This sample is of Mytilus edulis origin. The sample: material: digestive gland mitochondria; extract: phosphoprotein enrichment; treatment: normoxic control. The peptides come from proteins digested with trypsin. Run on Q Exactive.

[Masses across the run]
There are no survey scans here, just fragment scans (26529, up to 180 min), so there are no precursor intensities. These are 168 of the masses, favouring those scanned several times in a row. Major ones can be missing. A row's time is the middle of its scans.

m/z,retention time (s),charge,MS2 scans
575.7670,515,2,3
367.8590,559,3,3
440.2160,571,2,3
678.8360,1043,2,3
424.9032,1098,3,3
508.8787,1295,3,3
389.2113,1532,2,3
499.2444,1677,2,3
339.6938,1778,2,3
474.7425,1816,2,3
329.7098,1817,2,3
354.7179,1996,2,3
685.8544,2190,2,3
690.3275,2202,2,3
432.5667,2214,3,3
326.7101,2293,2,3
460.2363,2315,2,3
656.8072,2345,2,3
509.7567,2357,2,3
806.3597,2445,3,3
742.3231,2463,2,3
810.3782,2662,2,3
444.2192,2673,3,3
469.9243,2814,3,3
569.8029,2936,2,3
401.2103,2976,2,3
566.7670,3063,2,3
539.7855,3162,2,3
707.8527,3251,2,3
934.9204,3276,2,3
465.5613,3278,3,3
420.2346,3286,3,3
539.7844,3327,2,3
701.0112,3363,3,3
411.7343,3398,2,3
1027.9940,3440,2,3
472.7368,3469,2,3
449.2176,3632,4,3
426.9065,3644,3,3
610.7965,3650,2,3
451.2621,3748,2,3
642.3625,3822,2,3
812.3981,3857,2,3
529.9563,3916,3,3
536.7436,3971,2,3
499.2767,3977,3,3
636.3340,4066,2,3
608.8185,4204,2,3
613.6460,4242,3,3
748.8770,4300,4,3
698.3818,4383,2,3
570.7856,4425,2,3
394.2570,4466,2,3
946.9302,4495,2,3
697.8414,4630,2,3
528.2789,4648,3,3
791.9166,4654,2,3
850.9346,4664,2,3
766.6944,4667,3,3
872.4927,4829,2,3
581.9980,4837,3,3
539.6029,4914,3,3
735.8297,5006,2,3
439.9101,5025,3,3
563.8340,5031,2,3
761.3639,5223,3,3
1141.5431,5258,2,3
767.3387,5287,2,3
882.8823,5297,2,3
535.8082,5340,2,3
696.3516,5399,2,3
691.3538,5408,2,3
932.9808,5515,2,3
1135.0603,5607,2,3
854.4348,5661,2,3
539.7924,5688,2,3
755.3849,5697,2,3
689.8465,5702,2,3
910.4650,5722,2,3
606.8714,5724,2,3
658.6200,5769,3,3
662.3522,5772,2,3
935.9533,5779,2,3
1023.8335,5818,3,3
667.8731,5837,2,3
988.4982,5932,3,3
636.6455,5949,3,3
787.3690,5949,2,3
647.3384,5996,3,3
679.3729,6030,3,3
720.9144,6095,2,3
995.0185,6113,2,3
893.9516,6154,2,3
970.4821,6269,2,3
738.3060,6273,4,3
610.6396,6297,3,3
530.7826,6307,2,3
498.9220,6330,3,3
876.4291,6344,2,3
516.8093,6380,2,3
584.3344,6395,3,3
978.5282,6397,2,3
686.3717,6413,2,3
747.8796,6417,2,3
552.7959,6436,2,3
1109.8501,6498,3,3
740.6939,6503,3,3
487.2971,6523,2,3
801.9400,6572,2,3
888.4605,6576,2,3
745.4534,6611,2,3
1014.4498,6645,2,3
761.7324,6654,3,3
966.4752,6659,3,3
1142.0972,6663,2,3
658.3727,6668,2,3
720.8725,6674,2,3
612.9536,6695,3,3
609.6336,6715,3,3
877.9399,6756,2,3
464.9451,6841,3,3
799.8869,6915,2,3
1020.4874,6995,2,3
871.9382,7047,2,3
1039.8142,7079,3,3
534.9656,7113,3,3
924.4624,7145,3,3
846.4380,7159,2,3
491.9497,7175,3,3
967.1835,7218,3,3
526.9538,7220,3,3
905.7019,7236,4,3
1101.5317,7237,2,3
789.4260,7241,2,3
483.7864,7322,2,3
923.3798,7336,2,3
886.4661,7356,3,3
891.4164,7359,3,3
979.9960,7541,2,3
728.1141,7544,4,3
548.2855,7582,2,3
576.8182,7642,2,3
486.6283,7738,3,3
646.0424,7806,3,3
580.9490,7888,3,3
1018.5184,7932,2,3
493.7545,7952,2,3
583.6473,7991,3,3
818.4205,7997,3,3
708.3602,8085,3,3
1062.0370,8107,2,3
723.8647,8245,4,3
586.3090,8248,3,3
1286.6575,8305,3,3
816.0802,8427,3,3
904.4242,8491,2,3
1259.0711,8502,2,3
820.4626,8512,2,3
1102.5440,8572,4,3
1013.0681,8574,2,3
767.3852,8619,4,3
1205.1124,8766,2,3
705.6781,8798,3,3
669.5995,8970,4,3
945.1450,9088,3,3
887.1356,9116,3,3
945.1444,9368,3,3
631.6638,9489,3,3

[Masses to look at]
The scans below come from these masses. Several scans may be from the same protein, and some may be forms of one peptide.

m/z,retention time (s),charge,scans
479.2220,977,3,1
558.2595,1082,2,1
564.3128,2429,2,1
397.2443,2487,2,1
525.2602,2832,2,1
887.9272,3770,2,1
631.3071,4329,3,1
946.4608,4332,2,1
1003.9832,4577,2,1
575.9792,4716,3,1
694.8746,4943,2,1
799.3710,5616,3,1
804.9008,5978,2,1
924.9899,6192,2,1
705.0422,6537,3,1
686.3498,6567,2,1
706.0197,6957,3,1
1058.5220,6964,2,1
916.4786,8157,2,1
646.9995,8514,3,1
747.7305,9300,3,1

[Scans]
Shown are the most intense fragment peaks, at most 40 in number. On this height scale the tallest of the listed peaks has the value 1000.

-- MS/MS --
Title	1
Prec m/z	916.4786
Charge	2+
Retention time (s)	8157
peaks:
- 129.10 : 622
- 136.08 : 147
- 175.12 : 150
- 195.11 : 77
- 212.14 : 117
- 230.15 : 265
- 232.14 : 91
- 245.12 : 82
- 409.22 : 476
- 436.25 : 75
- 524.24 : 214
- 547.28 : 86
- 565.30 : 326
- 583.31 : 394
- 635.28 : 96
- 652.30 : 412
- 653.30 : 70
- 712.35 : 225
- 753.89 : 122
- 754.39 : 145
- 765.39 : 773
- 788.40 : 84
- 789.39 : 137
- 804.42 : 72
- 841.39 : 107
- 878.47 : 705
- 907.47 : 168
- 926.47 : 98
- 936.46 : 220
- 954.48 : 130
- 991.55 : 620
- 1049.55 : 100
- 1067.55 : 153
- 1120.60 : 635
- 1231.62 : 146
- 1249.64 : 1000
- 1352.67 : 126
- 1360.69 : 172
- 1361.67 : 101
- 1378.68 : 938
Likeliest peptide: (-17.03)-QLTKEEELLLQDFSR
ID confidence: very high, 99%
Peak assignments: y1 (175.12), y3 (409.22), y4 (524.24), y5 (652.30), y6 (765.39), y7 (878.47), y8 (991.55), y9 (1120.60), y10 (1249.64), y11 (1378.68), y12²⁺ (753.89), y13²⁺ (804.42), b5 (583.31), b6 (712.35), b7 (841.39), b8 (954.48), b9 (1067.55), y2-NH3 (245.12), y5-NH3 (635.28), y10-H2O (1231.62), b4-H2O (436.25), b5-H2O (565.30), b8-H2O (936.46), b9-H2O (1049.55), precursor-H2O²⁺ (907.47), int. TK-H2O (212.14), int. TK (230.15), y12²⁺+i (754.39)

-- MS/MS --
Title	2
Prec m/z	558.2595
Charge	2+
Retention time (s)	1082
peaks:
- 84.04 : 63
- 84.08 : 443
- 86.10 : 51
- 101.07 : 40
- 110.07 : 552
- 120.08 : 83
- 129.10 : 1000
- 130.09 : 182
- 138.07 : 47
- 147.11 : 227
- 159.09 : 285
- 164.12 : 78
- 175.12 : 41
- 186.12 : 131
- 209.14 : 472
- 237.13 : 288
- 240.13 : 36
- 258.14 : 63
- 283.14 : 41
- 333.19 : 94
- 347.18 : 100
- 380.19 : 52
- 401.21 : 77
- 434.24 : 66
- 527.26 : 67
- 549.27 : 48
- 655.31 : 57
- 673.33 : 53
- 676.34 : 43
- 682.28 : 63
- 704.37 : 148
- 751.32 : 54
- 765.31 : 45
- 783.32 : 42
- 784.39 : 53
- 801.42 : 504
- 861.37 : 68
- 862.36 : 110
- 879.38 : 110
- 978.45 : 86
Likeliest peptide: HVQSDDTWK
ID confidence: very high, 99%
Peak assignments: y1 (147.11), y2 (333.19), y3 (434.24), y4 (549.27), y6 (751.32), y7 (879.38), y8 (978.45), b2 (237.13), b6 (682.28), b7 (783.32), y1-H2O (129.10), y1-NH3 (130.09), y7-H2O (861.37), y7-NH3 (862.36), b3-H2O (347.18), b7-H2O (765.31), a2 (209.14), immonium Q-NH3 (84.04), immonium K-NH3 (84.08), immonium Q (101.07), immonium H (110.07), immonium W (159.09)

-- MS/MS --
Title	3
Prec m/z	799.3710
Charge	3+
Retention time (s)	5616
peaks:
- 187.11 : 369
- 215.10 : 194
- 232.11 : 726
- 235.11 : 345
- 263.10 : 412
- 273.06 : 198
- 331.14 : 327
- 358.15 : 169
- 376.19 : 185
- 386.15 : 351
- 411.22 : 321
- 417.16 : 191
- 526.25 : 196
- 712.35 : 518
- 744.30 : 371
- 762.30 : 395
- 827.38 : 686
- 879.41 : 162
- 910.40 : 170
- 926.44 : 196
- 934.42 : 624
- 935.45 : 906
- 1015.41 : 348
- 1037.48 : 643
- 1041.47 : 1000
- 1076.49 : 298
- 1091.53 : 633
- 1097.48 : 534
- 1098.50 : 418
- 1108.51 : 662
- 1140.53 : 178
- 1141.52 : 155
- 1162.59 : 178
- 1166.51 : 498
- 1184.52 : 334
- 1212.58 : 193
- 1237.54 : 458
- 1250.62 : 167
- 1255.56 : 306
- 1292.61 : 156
Likeliest peptide: VDIDHPEGAYSAVDVDSVDYTK with an M+1 precursor
ID confidence: very high, 99%
Peak assignments: y3 (411.22), y4 (526.25), y6 (712.35), y7 (827.38), y8 (926.44), y9 (1041.47), y10 (1140.53), b2 (215.10), b9 (934.42), b10 (1097.48), b11 (1184.52), b12 (1255.56), b11-H2O (1166.51), b12-H2O (1237.54), a2 (187.11), int. AY (235.11), int. DVDS (417.16)

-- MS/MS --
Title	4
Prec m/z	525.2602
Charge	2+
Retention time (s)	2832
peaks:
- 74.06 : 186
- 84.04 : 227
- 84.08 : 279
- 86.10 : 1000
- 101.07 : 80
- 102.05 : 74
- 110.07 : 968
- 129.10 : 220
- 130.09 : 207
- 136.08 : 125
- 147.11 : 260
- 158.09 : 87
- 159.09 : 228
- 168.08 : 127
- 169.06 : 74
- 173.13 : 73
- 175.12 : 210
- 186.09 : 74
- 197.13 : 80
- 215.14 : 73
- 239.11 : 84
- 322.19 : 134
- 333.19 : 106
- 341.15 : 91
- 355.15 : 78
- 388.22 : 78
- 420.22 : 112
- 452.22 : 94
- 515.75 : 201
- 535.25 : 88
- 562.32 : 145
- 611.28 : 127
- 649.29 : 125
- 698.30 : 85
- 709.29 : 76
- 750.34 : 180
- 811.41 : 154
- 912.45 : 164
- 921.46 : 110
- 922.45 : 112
Likeliest peptide: QGLTNDSWK with an M+1 precursor
ID confidence: very high, 99%
Peak assignments: y1 (147.11), y2 (333.19), y3 (420.22), y4 (535.25), y5 (649.29), y6 (750.34), b2 (186.09), y1-H2O (129.10), y1-NH3 (130.09), y8-NH3²⁺ (452.22), b2-H2O (168.08), b2-NH3 (169.06), b6-H2O (611.28), b7-H2O (698.30), a1 (101.07), a2 (158.09), precursor-H2O²⁺ (515.75), int. LT-H2O (197.13), int. LT (215.14), immonium T (74.06), immonium Q-NH3 (84.04), immonium K-NH3 (84.08), immonium L/I (86.10), immonium W (159.09)

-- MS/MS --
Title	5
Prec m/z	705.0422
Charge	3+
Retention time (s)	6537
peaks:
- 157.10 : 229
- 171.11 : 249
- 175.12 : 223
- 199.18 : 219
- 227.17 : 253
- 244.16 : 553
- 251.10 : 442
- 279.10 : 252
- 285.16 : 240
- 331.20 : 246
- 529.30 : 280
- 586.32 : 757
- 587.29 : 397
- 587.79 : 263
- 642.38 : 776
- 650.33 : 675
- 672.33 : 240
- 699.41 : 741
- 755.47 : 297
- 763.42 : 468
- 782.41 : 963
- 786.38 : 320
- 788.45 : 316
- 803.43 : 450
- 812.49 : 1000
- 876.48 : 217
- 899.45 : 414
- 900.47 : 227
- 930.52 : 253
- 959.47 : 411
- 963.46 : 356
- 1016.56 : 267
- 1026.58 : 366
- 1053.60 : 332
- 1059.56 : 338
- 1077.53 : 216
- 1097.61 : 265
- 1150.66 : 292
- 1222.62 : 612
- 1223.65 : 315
Likeliest peptide: LNKEDWLPGPSLISLQM(+15.99)R
ID confidence: high, 90%
Peak assignments: y1 (175.12), y5 (650.33), y6 (763.42), y7 (876.48), b6 (786.38), b7 (899.45), y6-CH4SO (699.41), y10-CH4SO (1053.60), y11-CH4SO (1150.66)

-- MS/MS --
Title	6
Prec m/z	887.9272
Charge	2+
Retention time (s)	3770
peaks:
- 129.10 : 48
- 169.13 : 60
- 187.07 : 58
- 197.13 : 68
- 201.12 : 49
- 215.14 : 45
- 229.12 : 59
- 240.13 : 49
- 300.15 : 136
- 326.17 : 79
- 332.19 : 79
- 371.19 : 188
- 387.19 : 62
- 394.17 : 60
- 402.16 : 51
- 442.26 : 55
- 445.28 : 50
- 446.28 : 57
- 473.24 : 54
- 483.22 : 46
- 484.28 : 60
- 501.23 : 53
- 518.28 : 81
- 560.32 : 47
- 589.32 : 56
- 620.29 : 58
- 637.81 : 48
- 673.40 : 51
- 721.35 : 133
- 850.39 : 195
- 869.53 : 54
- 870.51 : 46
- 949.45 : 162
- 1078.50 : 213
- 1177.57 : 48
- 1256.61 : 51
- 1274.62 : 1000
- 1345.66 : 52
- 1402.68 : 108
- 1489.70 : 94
Likeliest peptide: EGVSGAPVQ(+0.98)VETGAESTR
ID confidence: very high, 99%
Peak assignments: y6 (620.29), y7 (721.35), y8 (850.39), y9 (949.45), y10 (1078.50), y11 (1177.57), y12 (1274.62), y12²⁺ (637.81), y13 (1345.66), y14 (1402.68), y15 (1489.70), b2 (187.07), b6 (501.23), y12-H2O (1256.61), b6-H2O (483.22), a6 (473.24), int. PV-CO (169.13), int. PV (197.13), int. VQ(+0.98)-CO (201.12), int. VQ(+0.98) (229.12), int. PVQ(+0.98) (326.17), int. VETG (387.19)

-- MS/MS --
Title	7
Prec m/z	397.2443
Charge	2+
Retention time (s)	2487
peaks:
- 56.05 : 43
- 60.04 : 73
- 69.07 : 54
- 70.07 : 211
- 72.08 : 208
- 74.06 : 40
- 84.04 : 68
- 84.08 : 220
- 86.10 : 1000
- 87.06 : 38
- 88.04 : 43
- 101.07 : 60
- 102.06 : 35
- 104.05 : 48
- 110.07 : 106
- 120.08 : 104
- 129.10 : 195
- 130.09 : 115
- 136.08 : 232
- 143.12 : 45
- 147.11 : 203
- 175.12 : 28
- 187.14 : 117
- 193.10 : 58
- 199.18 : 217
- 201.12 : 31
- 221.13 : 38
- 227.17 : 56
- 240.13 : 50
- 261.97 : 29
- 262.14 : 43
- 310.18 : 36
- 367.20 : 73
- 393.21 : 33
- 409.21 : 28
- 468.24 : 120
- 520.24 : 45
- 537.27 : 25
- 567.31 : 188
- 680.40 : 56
Likeliest peptide: IIVTGYK
ID confidence: high, 95%
Peak assignments: y1 (147.11), y2 (310.18), y3 (367.20), y4 (468.24), y5 (567.31), y6 (680.40), b2 (227.17), y1-H2O (129.10), y1-NH3 (130.09), a2 (199.18), int. VT (201.12), immonium V (72.08), immonium T (74.06), immonium K-NH3 (84.08), immonium L/I (86.10), immonium Y (136.08)

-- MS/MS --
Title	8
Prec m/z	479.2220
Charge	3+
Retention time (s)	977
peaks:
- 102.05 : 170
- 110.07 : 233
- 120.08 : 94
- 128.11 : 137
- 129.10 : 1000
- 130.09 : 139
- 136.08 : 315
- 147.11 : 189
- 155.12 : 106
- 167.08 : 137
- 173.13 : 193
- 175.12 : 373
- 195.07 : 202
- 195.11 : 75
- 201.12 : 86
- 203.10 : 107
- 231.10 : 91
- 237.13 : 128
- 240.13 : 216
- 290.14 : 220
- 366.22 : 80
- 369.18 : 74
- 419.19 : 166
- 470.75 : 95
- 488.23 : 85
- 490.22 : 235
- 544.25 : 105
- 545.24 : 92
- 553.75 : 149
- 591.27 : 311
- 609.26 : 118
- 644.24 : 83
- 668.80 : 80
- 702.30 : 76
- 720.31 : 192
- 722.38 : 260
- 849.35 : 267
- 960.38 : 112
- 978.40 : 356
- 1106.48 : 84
Likeliest peptide: VTEKEEETAEDR
ID confidence: very high, 99%
Peak assignments: y1 (175.12), y2 (290.14), y3 (419.19), y4 (490.22), y5 (591.27), y6 (720.31), y7 (849.35), y8 (978.40), y9 (1106.48), y9²⁺ (553.75), y11²⁺ (668.80), b2 (201.12), y6-H2O (702.30), y8-H2O (960.38), a2 (173.13), int. TE-CO (203.10), int. TE (231.10), int. TEKE (488.23), immonium E (102.05)

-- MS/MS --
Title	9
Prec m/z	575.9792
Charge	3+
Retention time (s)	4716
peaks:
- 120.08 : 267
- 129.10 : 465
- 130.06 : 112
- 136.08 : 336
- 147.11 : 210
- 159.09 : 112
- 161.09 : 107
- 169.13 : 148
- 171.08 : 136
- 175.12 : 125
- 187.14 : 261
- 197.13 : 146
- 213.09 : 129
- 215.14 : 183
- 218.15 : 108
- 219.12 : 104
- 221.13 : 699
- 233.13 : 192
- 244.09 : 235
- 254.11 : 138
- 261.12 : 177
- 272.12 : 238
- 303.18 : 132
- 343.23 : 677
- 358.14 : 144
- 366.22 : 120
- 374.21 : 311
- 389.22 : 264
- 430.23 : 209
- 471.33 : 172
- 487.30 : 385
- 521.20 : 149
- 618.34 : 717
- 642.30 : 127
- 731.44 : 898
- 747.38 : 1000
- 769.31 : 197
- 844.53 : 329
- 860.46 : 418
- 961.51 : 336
Likeliest peptide: TFNENYIIPYKPVK
ID confidence: high, 90%
Peak assignments: y1 (147.11), y3 (343.23), y4 (471.33), y6 (731.44), y6²⁺ (366.22), y7 (844.53), b6 (769.31), y1-H2O (129.10), a2 (221.13), int. NEN (358.14), int. PYK (389.22), int. NENY (521.20), immonium F (120.08), immonium Y (136.08)

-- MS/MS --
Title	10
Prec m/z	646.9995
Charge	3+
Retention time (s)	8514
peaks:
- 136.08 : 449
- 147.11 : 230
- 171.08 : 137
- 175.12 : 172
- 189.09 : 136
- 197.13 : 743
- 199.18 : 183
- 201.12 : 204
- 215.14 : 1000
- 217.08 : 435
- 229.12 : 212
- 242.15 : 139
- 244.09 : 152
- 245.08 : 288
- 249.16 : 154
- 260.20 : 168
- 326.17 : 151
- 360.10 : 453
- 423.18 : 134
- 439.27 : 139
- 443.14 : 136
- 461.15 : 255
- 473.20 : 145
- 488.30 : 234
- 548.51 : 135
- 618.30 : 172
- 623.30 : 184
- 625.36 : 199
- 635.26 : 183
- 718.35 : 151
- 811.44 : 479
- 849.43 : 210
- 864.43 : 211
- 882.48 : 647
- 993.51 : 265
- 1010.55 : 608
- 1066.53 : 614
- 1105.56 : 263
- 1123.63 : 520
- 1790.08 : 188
Likeliest peptide: EITDEDLLQAWHEVLK
ID confidence: very high, 99%
Peak assignments: y1 (147.11), y2 (260.20), y4 (488.30), y5 (625.36), y6 (811.44), y7 (882.48), y8 (1010.55), y9 (1123.63), y8-NH3 (993.51), b3-H2O (326.17), a2 (215.14), int. DED (360.10), int. TDED (461.15)

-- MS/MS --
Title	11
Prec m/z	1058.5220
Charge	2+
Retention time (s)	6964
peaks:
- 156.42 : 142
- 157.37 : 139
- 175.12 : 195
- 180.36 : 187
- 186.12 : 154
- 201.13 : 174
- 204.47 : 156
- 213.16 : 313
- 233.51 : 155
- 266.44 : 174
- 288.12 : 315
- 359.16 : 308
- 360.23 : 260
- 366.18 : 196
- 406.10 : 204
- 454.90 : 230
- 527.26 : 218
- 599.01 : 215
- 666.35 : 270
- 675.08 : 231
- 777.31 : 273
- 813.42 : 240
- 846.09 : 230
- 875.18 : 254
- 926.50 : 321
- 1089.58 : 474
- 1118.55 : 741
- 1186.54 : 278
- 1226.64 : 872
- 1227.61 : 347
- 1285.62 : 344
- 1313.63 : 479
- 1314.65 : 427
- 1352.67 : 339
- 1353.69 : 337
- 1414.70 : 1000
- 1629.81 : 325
Likeliest peptide: TGEAETITSHYLFALGSYR
ID confidence: very high, 99%
Peak assignments: y1 (175.12), y6 (666.35), y7 (813.42), y8 (926.50), y9 (1089.58), y10 (1226.64), y12 (1414.70), b3 (288.12), b4 (359.16), b12-H2O (1285.62)

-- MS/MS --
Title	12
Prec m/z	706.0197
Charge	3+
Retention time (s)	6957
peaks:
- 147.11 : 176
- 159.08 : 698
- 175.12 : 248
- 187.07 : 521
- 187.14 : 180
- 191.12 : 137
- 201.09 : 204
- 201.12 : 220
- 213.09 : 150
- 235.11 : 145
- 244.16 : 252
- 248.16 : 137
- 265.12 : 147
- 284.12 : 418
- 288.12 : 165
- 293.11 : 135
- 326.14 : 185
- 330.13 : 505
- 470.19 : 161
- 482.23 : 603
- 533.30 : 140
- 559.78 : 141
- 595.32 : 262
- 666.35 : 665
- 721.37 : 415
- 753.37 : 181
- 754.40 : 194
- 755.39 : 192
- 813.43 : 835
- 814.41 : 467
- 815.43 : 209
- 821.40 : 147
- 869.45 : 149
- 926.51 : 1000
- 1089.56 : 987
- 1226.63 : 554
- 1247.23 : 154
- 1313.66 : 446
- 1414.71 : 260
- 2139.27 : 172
Same neutral mass as scan 11, in a different charge state and at about the same time. Recurring here: that scan's b3, y1, y6, y7, y8, y9, y10 and y12.
Likeliest peptide: TGEAETITSHYLFALGSYR
ID confidence: very high, 99%
Peak assignments: y1 (175.12), y4 (482.23), y5 (595.32), y6 (666.35), y7 (813.43), y8 (926.51), y9 (1089.56), y10 (1226.63), y11 (1313.66), y12 (1414.71), b2 (159.08), b3 (288.12), y13-H2O²⁺ (755.39), b5-H2O (470.19), int. GE (187.07), int. EA (201.09), int. TSH (326.14), int. EAE (330.13)

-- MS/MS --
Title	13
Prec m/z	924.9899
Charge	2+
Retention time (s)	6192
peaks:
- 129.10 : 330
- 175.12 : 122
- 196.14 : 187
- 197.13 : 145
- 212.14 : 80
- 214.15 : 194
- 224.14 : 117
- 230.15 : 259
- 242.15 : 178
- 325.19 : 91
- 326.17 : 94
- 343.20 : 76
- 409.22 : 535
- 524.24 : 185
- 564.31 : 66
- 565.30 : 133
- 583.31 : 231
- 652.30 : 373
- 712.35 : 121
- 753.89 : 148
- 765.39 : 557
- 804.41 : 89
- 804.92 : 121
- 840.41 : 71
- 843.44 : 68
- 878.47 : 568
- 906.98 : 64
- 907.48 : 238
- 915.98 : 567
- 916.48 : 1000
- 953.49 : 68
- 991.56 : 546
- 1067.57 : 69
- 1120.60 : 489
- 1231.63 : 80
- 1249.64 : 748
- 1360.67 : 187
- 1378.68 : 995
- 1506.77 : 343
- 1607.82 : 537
Against scan 1, the neutral mass is about 17.02 Da heavier. Recurring here: that scan's y6, y7, y8, y9, y10, y11, y12²⁺ and y13²⁺.
Likeliest peptide: QLTKEEELLLQDFSR
ID confidence: very high, 99%
Peak assignments: y1 (175.12), y3 (409.22), y4 (524.24), y5 (652.30), y6 (765.39), y7 (878.47), y8 (991.56), y9 (1120.60), y10 (1249.64), y11 (1378.68), y12 (1506.77), y12²⁺ (753.89), y13 (1607.82), y13²⁺ (804.41), b2 (242.15), b3 (343.20), y10-H2O (1231.63), y11-H2O (1360.67), b2-H2O (224.14), b3-H2O (325.19), b3-NH3 (326.17), b5-NH3 (583.31), b6-NH3 (712.35), b7-H2O (840.41), b8-H2O (953.49), b9-NH3 (1067.57), a2 (214.15), precursor-H2O²⁺ (915.98), precursor-NH3²⁺ (916.48), int. TK-H2O (212.14), int. TK (230.15), y13²⁺+i (804.92)

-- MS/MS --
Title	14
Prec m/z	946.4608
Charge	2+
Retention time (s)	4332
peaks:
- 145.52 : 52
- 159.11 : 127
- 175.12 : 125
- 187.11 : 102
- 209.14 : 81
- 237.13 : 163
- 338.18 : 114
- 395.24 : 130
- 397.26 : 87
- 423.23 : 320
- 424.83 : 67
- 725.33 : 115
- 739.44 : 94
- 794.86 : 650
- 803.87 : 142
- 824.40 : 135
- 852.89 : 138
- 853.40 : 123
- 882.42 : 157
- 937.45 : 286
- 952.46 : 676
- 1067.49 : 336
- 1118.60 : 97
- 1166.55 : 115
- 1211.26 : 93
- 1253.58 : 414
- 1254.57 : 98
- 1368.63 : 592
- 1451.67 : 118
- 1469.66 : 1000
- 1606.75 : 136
Likeliest peptide: SVVHTDSVDNINC(+57.02)LYR
ID confidence: high, 90%
Peak assignments: y1 (175.12), y2 (338.18), y5 (725.33), y7 (952.46), y8 (1067.49), y9 (1166.55), y10 (1253.58), y11 (1368.63), y12 (1469.66), y13 (1606.75), y13²⁺ (803.87), y14²⁺ (853.40), b2 (187.11), b4 (423.23), y12-H2O (1451.67), y13-H2O²⁺ (794.86), a2 (159.11), a4 (395.24), precursor-H2O²⁺ (937.45), int. VH-CO (209.14), int. VH (237.13)

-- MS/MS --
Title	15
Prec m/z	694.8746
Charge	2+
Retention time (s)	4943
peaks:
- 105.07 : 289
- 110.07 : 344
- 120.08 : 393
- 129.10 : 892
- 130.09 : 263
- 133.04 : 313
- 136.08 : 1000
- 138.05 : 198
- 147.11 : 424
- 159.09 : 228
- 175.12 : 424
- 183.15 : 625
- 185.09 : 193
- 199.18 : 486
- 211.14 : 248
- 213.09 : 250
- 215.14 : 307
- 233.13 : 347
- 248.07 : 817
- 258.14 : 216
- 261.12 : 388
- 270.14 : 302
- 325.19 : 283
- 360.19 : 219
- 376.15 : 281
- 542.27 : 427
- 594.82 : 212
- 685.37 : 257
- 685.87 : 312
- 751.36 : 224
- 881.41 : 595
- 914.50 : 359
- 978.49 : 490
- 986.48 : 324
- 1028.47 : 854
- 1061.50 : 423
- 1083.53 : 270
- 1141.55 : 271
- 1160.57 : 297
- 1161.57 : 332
Likeliest peptide: LSPINIQM(+15.99)LSEK
ID confidence: high, 90%
Peak assignments: y1 (147.11), y6 (751.36), y8 (978.49), y10²⁺ (594.82), y1-H2O (129.10), y1-NH3 (130.09), y2-H2O (258.14), y8-CH4SO (914.50), precursor-H2O²⁺ (685.87)

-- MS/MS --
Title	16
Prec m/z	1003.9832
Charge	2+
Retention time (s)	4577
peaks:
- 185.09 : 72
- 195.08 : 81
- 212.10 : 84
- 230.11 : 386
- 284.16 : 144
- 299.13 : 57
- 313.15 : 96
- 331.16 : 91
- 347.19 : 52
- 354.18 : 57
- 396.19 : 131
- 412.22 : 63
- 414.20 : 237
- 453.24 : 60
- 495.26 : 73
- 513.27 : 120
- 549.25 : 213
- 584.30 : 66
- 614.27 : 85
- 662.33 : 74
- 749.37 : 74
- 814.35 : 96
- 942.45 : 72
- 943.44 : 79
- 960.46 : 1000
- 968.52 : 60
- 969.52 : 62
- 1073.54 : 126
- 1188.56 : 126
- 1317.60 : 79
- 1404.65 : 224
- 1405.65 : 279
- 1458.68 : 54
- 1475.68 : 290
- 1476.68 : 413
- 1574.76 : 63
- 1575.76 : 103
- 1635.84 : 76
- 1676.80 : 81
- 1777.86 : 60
Likeliest peptide: none found
A peptide near this m/z would explain some peaks: TQTTVASEDIPNSLSDAEK (2+, m/z 1003.48): b2 (230.11), b3 (331.16), y3 (347.19), y5 (549.25), y7 (749.37), y9 (960.46), y10 (1073.54), y13 (1404.65), y14 (1475.68), y15 (1574.76)

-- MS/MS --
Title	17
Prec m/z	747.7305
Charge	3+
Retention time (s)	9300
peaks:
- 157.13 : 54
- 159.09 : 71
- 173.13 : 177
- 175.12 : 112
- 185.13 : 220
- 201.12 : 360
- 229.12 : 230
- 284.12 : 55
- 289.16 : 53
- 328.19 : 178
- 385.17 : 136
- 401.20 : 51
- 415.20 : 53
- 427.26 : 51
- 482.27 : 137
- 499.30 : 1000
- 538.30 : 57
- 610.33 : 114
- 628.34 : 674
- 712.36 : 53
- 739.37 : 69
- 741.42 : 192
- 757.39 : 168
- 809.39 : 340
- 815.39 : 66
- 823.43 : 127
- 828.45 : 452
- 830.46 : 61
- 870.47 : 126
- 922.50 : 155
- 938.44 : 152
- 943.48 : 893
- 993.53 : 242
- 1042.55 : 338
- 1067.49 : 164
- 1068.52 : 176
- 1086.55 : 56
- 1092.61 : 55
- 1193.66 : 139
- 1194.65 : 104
Likeliest peptide: LAVWESALESLVDSIEPINR
ID confidence: very high, 99%
Peak assignments: y1 (175.12), y2 (289.16), y4 (499.30), y5 (628.34), y6 (741.42), y7 (828.45), y8 (943.48), y9 (1042.55), b2 (185.13), b7 (757.39), b8 (870.47), b10 (1086.55), y4-NH3 (482.27), y5-H2O (610.33), b7-H2O (739.37), a2 (157.13), int. SL-CO (173.13), int. SL (201.12), int. LVD (328.19), int. ESAL (401.20), immonium W (159.09)

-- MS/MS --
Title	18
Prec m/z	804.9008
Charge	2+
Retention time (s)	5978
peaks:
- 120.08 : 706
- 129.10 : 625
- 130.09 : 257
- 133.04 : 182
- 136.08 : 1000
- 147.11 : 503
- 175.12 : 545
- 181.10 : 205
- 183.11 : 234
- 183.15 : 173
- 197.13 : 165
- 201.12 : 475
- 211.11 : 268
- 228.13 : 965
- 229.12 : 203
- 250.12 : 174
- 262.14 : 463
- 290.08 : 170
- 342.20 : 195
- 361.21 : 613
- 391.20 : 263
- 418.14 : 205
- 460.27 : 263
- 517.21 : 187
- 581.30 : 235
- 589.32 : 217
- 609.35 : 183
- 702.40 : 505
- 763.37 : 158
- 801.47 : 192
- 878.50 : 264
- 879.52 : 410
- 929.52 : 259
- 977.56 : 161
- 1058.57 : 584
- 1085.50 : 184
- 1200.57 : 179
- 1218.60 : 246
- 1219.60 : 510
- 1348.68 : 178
Likeliest peptide: LNYC(+57.02)EQVIEVVDK
ID confidence: very high, 99%
Peak assignments: y1 (147.11), y2 (262.14), y3 (361.21), y4 (460.27), y5 (589.32), y6 (702.40), y7 (801.47), y8 (929.52), y9 (1058.57), y10 (1218.60), b2 (228.13), b3 (391.20), y1-H2O (129.10), y1-NH3 (130.09), b2-NH3 (211.11), int. EV-CO (201.12), int. EV (229.12), int. C(+57.02)E (290.08), int. VIE (342.20), int. C(+57.02)EQ (418.14), int. C(+57.02)EQV (517.21), immonium C(cam) (133.04), immonium Y (136.08)

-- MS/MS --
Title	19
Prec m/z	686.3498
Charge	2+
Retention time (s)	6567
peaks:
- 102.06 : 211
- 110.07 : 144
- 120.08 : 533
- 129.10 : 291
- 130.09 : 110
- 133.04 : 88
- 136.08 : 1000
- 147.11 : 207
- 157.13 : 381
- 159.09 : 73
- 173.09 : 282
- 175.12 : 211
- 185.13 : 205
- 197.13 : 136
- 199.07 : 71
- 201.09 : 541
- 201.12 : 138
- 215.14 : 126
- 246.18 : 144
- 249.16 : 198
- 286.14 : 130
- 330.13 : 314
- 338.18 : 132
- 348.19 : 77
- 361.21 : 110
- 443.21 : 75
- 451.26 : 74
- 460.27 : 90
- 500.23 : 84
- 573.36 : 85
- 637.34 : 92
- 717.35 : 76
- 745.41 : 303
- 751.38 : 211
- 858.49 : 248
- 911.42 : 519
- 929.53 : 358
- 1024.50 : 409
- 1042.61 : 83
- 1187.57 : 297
Likeliest peptide: ALYLC(+57.02)NWIYR
ID confidence: very high, 99%
Peak assignments: y1 (175.12), y2 (338.18), y3 (451.26), y4 (637.34), y5 (751.38), y6 (911.42), y7 (1024.50), y8 (1187.57), b2 (185.13), b3 (348.19), a2 (157.13), immonium C(cam) (133.04), immonium Y (136.08), immonium W (159.09)
Probable second peptide in the scan: AEEIALGDIVDVK (2+, m/z 686.37): y1 (147.11), b2 (201.09), y2 (246.18), b3 (330.13), y3 (361.21), b4 (443.21), y4 (460.27), y5 (573.36), y7 (745.41), y8 (858.49), y9 (929.53), y10 (1042.61)

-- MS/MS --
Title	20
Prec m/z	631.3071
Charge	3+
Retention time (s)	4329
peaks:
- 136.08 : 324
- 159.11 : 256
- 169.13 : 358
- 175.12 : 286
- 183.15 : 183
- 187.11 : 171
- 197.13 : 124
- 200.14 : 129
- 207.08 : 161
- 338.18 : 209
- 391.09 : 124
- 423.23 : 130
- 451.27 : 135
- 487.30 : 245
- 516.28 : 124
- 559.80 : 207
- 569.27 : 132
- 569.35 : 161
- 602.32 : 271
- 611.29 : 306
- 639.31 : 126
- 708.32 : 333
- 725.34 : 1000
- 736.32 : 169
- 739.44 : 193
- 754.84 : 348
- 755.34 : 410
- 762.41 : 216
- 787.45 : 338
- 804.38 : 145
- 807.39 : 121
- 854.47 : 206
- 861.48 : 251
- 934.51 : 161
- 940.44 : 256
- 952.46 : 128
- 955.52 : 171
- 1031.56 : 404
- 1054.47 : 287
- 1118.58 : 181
The same neutral mass as scan 14, at another charge and at about the same time. Shared peaks include that scan's b2, b4, y1, y2, y5 and y7.
Likeliest peptide: SVVHTDSVDNINC(+57.02)LYR
ID confidence: high, 90%
Peak assignments: y1 (175.12), y2 (338.18), y3 (451.27), y4 (611.29), y5 (725.34), y7 (952.46), y14³⁺ (569.27), b2 (187.11), b4 (423.23), b6 (639.31), b9 (940.44), b10 (1054.47), b8-H2O (807.39), a2 (159.11), immonium Y (136.08)

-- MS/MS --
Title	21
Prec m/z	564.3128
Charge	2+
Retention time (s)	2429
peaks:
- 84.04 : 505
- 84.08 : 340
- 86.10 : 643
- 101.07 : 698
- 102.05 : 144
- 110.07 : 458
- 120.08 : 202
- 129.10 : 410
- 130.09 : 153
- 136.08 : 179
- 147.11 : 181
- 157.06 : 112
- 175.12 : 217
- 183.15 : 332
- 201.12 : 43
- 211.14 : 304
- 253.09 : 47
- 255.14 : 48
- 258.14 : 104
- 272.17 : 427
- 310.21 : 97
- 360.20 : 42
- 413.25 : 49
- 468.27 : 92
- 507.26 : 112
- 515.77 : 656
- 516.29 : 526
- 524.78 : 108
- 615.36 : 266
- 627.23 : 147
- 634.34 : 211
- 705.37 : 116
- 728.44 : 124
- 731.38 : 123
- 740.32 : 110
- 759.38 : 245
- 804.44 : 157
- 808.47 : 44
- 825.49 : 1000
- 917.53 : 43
Likeliest peptide: SSQPLVGVANR
ID confidence: very high, 99%
Peak assignments: y1 (175.12), y3 (360.20), y5 (516.29), y6 (615.36), y7 (728.44), y8 (825.49), y8²⁺ (413.25), y8-NH3 (808.47), b2-H2O (157.06), int. PLV (310.21), immonium Q-NH3 (84.04), immonium L/I (86.10), immonium Q (101.07)

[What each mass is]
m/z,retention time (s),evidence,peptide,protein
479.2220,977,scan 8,VTEKEEETAEDR,POLG (A0A8S3SLJ1)
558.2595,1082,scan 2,HVQSDDTWK,POLG (A0A8S3SLJ1)
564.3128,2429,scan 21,SSQPLVGVANR,MTMR1_2 (A0A8S3QFX8)
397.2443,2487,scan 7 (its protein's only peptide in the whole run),IIVTGYK,Obg-like ATPase 1 (A0A8S3UGN8) (rests on one peptide)
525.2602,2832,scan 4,QGLTNDSWK with an M+1 precursor,MTMR1_2 (A0A8S3QFX8)
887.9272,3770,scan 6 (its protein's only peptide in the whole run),EGVSGAPVQ(+0.98)VETGAESTR,C2 domain-containing protein (A0A8S3V1I7) (rests on one peptide)
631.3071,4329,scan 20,SVVHTDSVDNINC(+57.02)LYR,KDM8 (A0A8S3QSZ6)
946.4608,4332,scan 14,SVVHTDSVDNINC(+57.02)LYR,KDM8 (A0A8S3QSZ6)
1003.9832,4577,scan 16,not assigned,-
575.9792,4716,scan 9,TFNENYIIPYKPVK,KDM8 (A0A8S3QSZ6)
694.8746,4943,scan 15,LSPINIQM(+15.99)LSEK,POLG (A0A8S3SLJ1)
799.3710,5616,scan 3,VDIDHPEGAYSAVDVDSVDYTK with an M+1 precursor,KDM8 (A0A8S3QSZ6)
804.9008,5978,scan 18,LNYC(+57.02)EQVIEVVDK,RMND1 (A0A8S3UWY1)
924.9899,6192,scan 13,QLTKEEELLLQDFSR,Translocon-associated protein subunit gamma (A0A8S3Q549)
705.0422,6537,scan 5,LNKEDWLPGPSLISLQM(+15.99)R,POLG (A0A8S3SLJ1)
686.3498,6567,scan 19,ALYLC(+57.02)NWIYR,ER lumen protein-retaining receptor (A0A8S3SLK5)
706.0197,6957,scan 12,TGEAETITSHYLFALGSYR,ER lumen protein-retaining receptor (A0A8S3SLK5)
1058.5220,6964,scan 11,TGEAETITSHYLFALGSYR,ER lumen protein-retaining receptor (A0A8S3SLK5)
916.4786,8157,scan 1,(-17.03)-QLTKEEELLLQDFSR,Translocon-associated protein subunit gamma (A0A8S3Q549)
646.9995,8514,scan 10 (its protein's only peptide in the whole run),EITDEDLLQAWHEVLK,RABGAP1 (A0A8S3R5P5) (rests on one peptide)
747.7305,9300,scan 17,LAVWESALESLVDSIEPINR,RMND1 (A0A8S3UWY1)

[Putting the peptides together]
- Scans 2, 5, 8 and 15: 4 peptides of POLG (MEDL_34641, A0A8S3SLJ1). These scans cover residues 71-82, 341-349, 502-513 and 545-562 of its 750 residues.
- Scans 3, 9, 14 and 20: 3 peptides of KDM8 (MEDL_11189, A0A8S3QSZ6). These scans cover residues 272-285, 390-405 and 422-443 of its 629 residues.
- Scans 4 and 21: 2 peptides of MTMR1_2 (MEDL_9081, A0A8S3QFX8). These scans cover residues 74-82 and 140-150 of its 503 residues.
- Scans 11, 12 and 19: 2 peptides of ER lumen protein-retaining receptor (MEDL_31419, A0A8S3SLK5). These scans cover residues 119-147 of its 201 residues.
- Scans 17 and 18: 2 peptides of RMND1 (MEDL_59039, A0A8S3UWY1). These scans cover residues 268-287 and 360-372 of its 431 residues.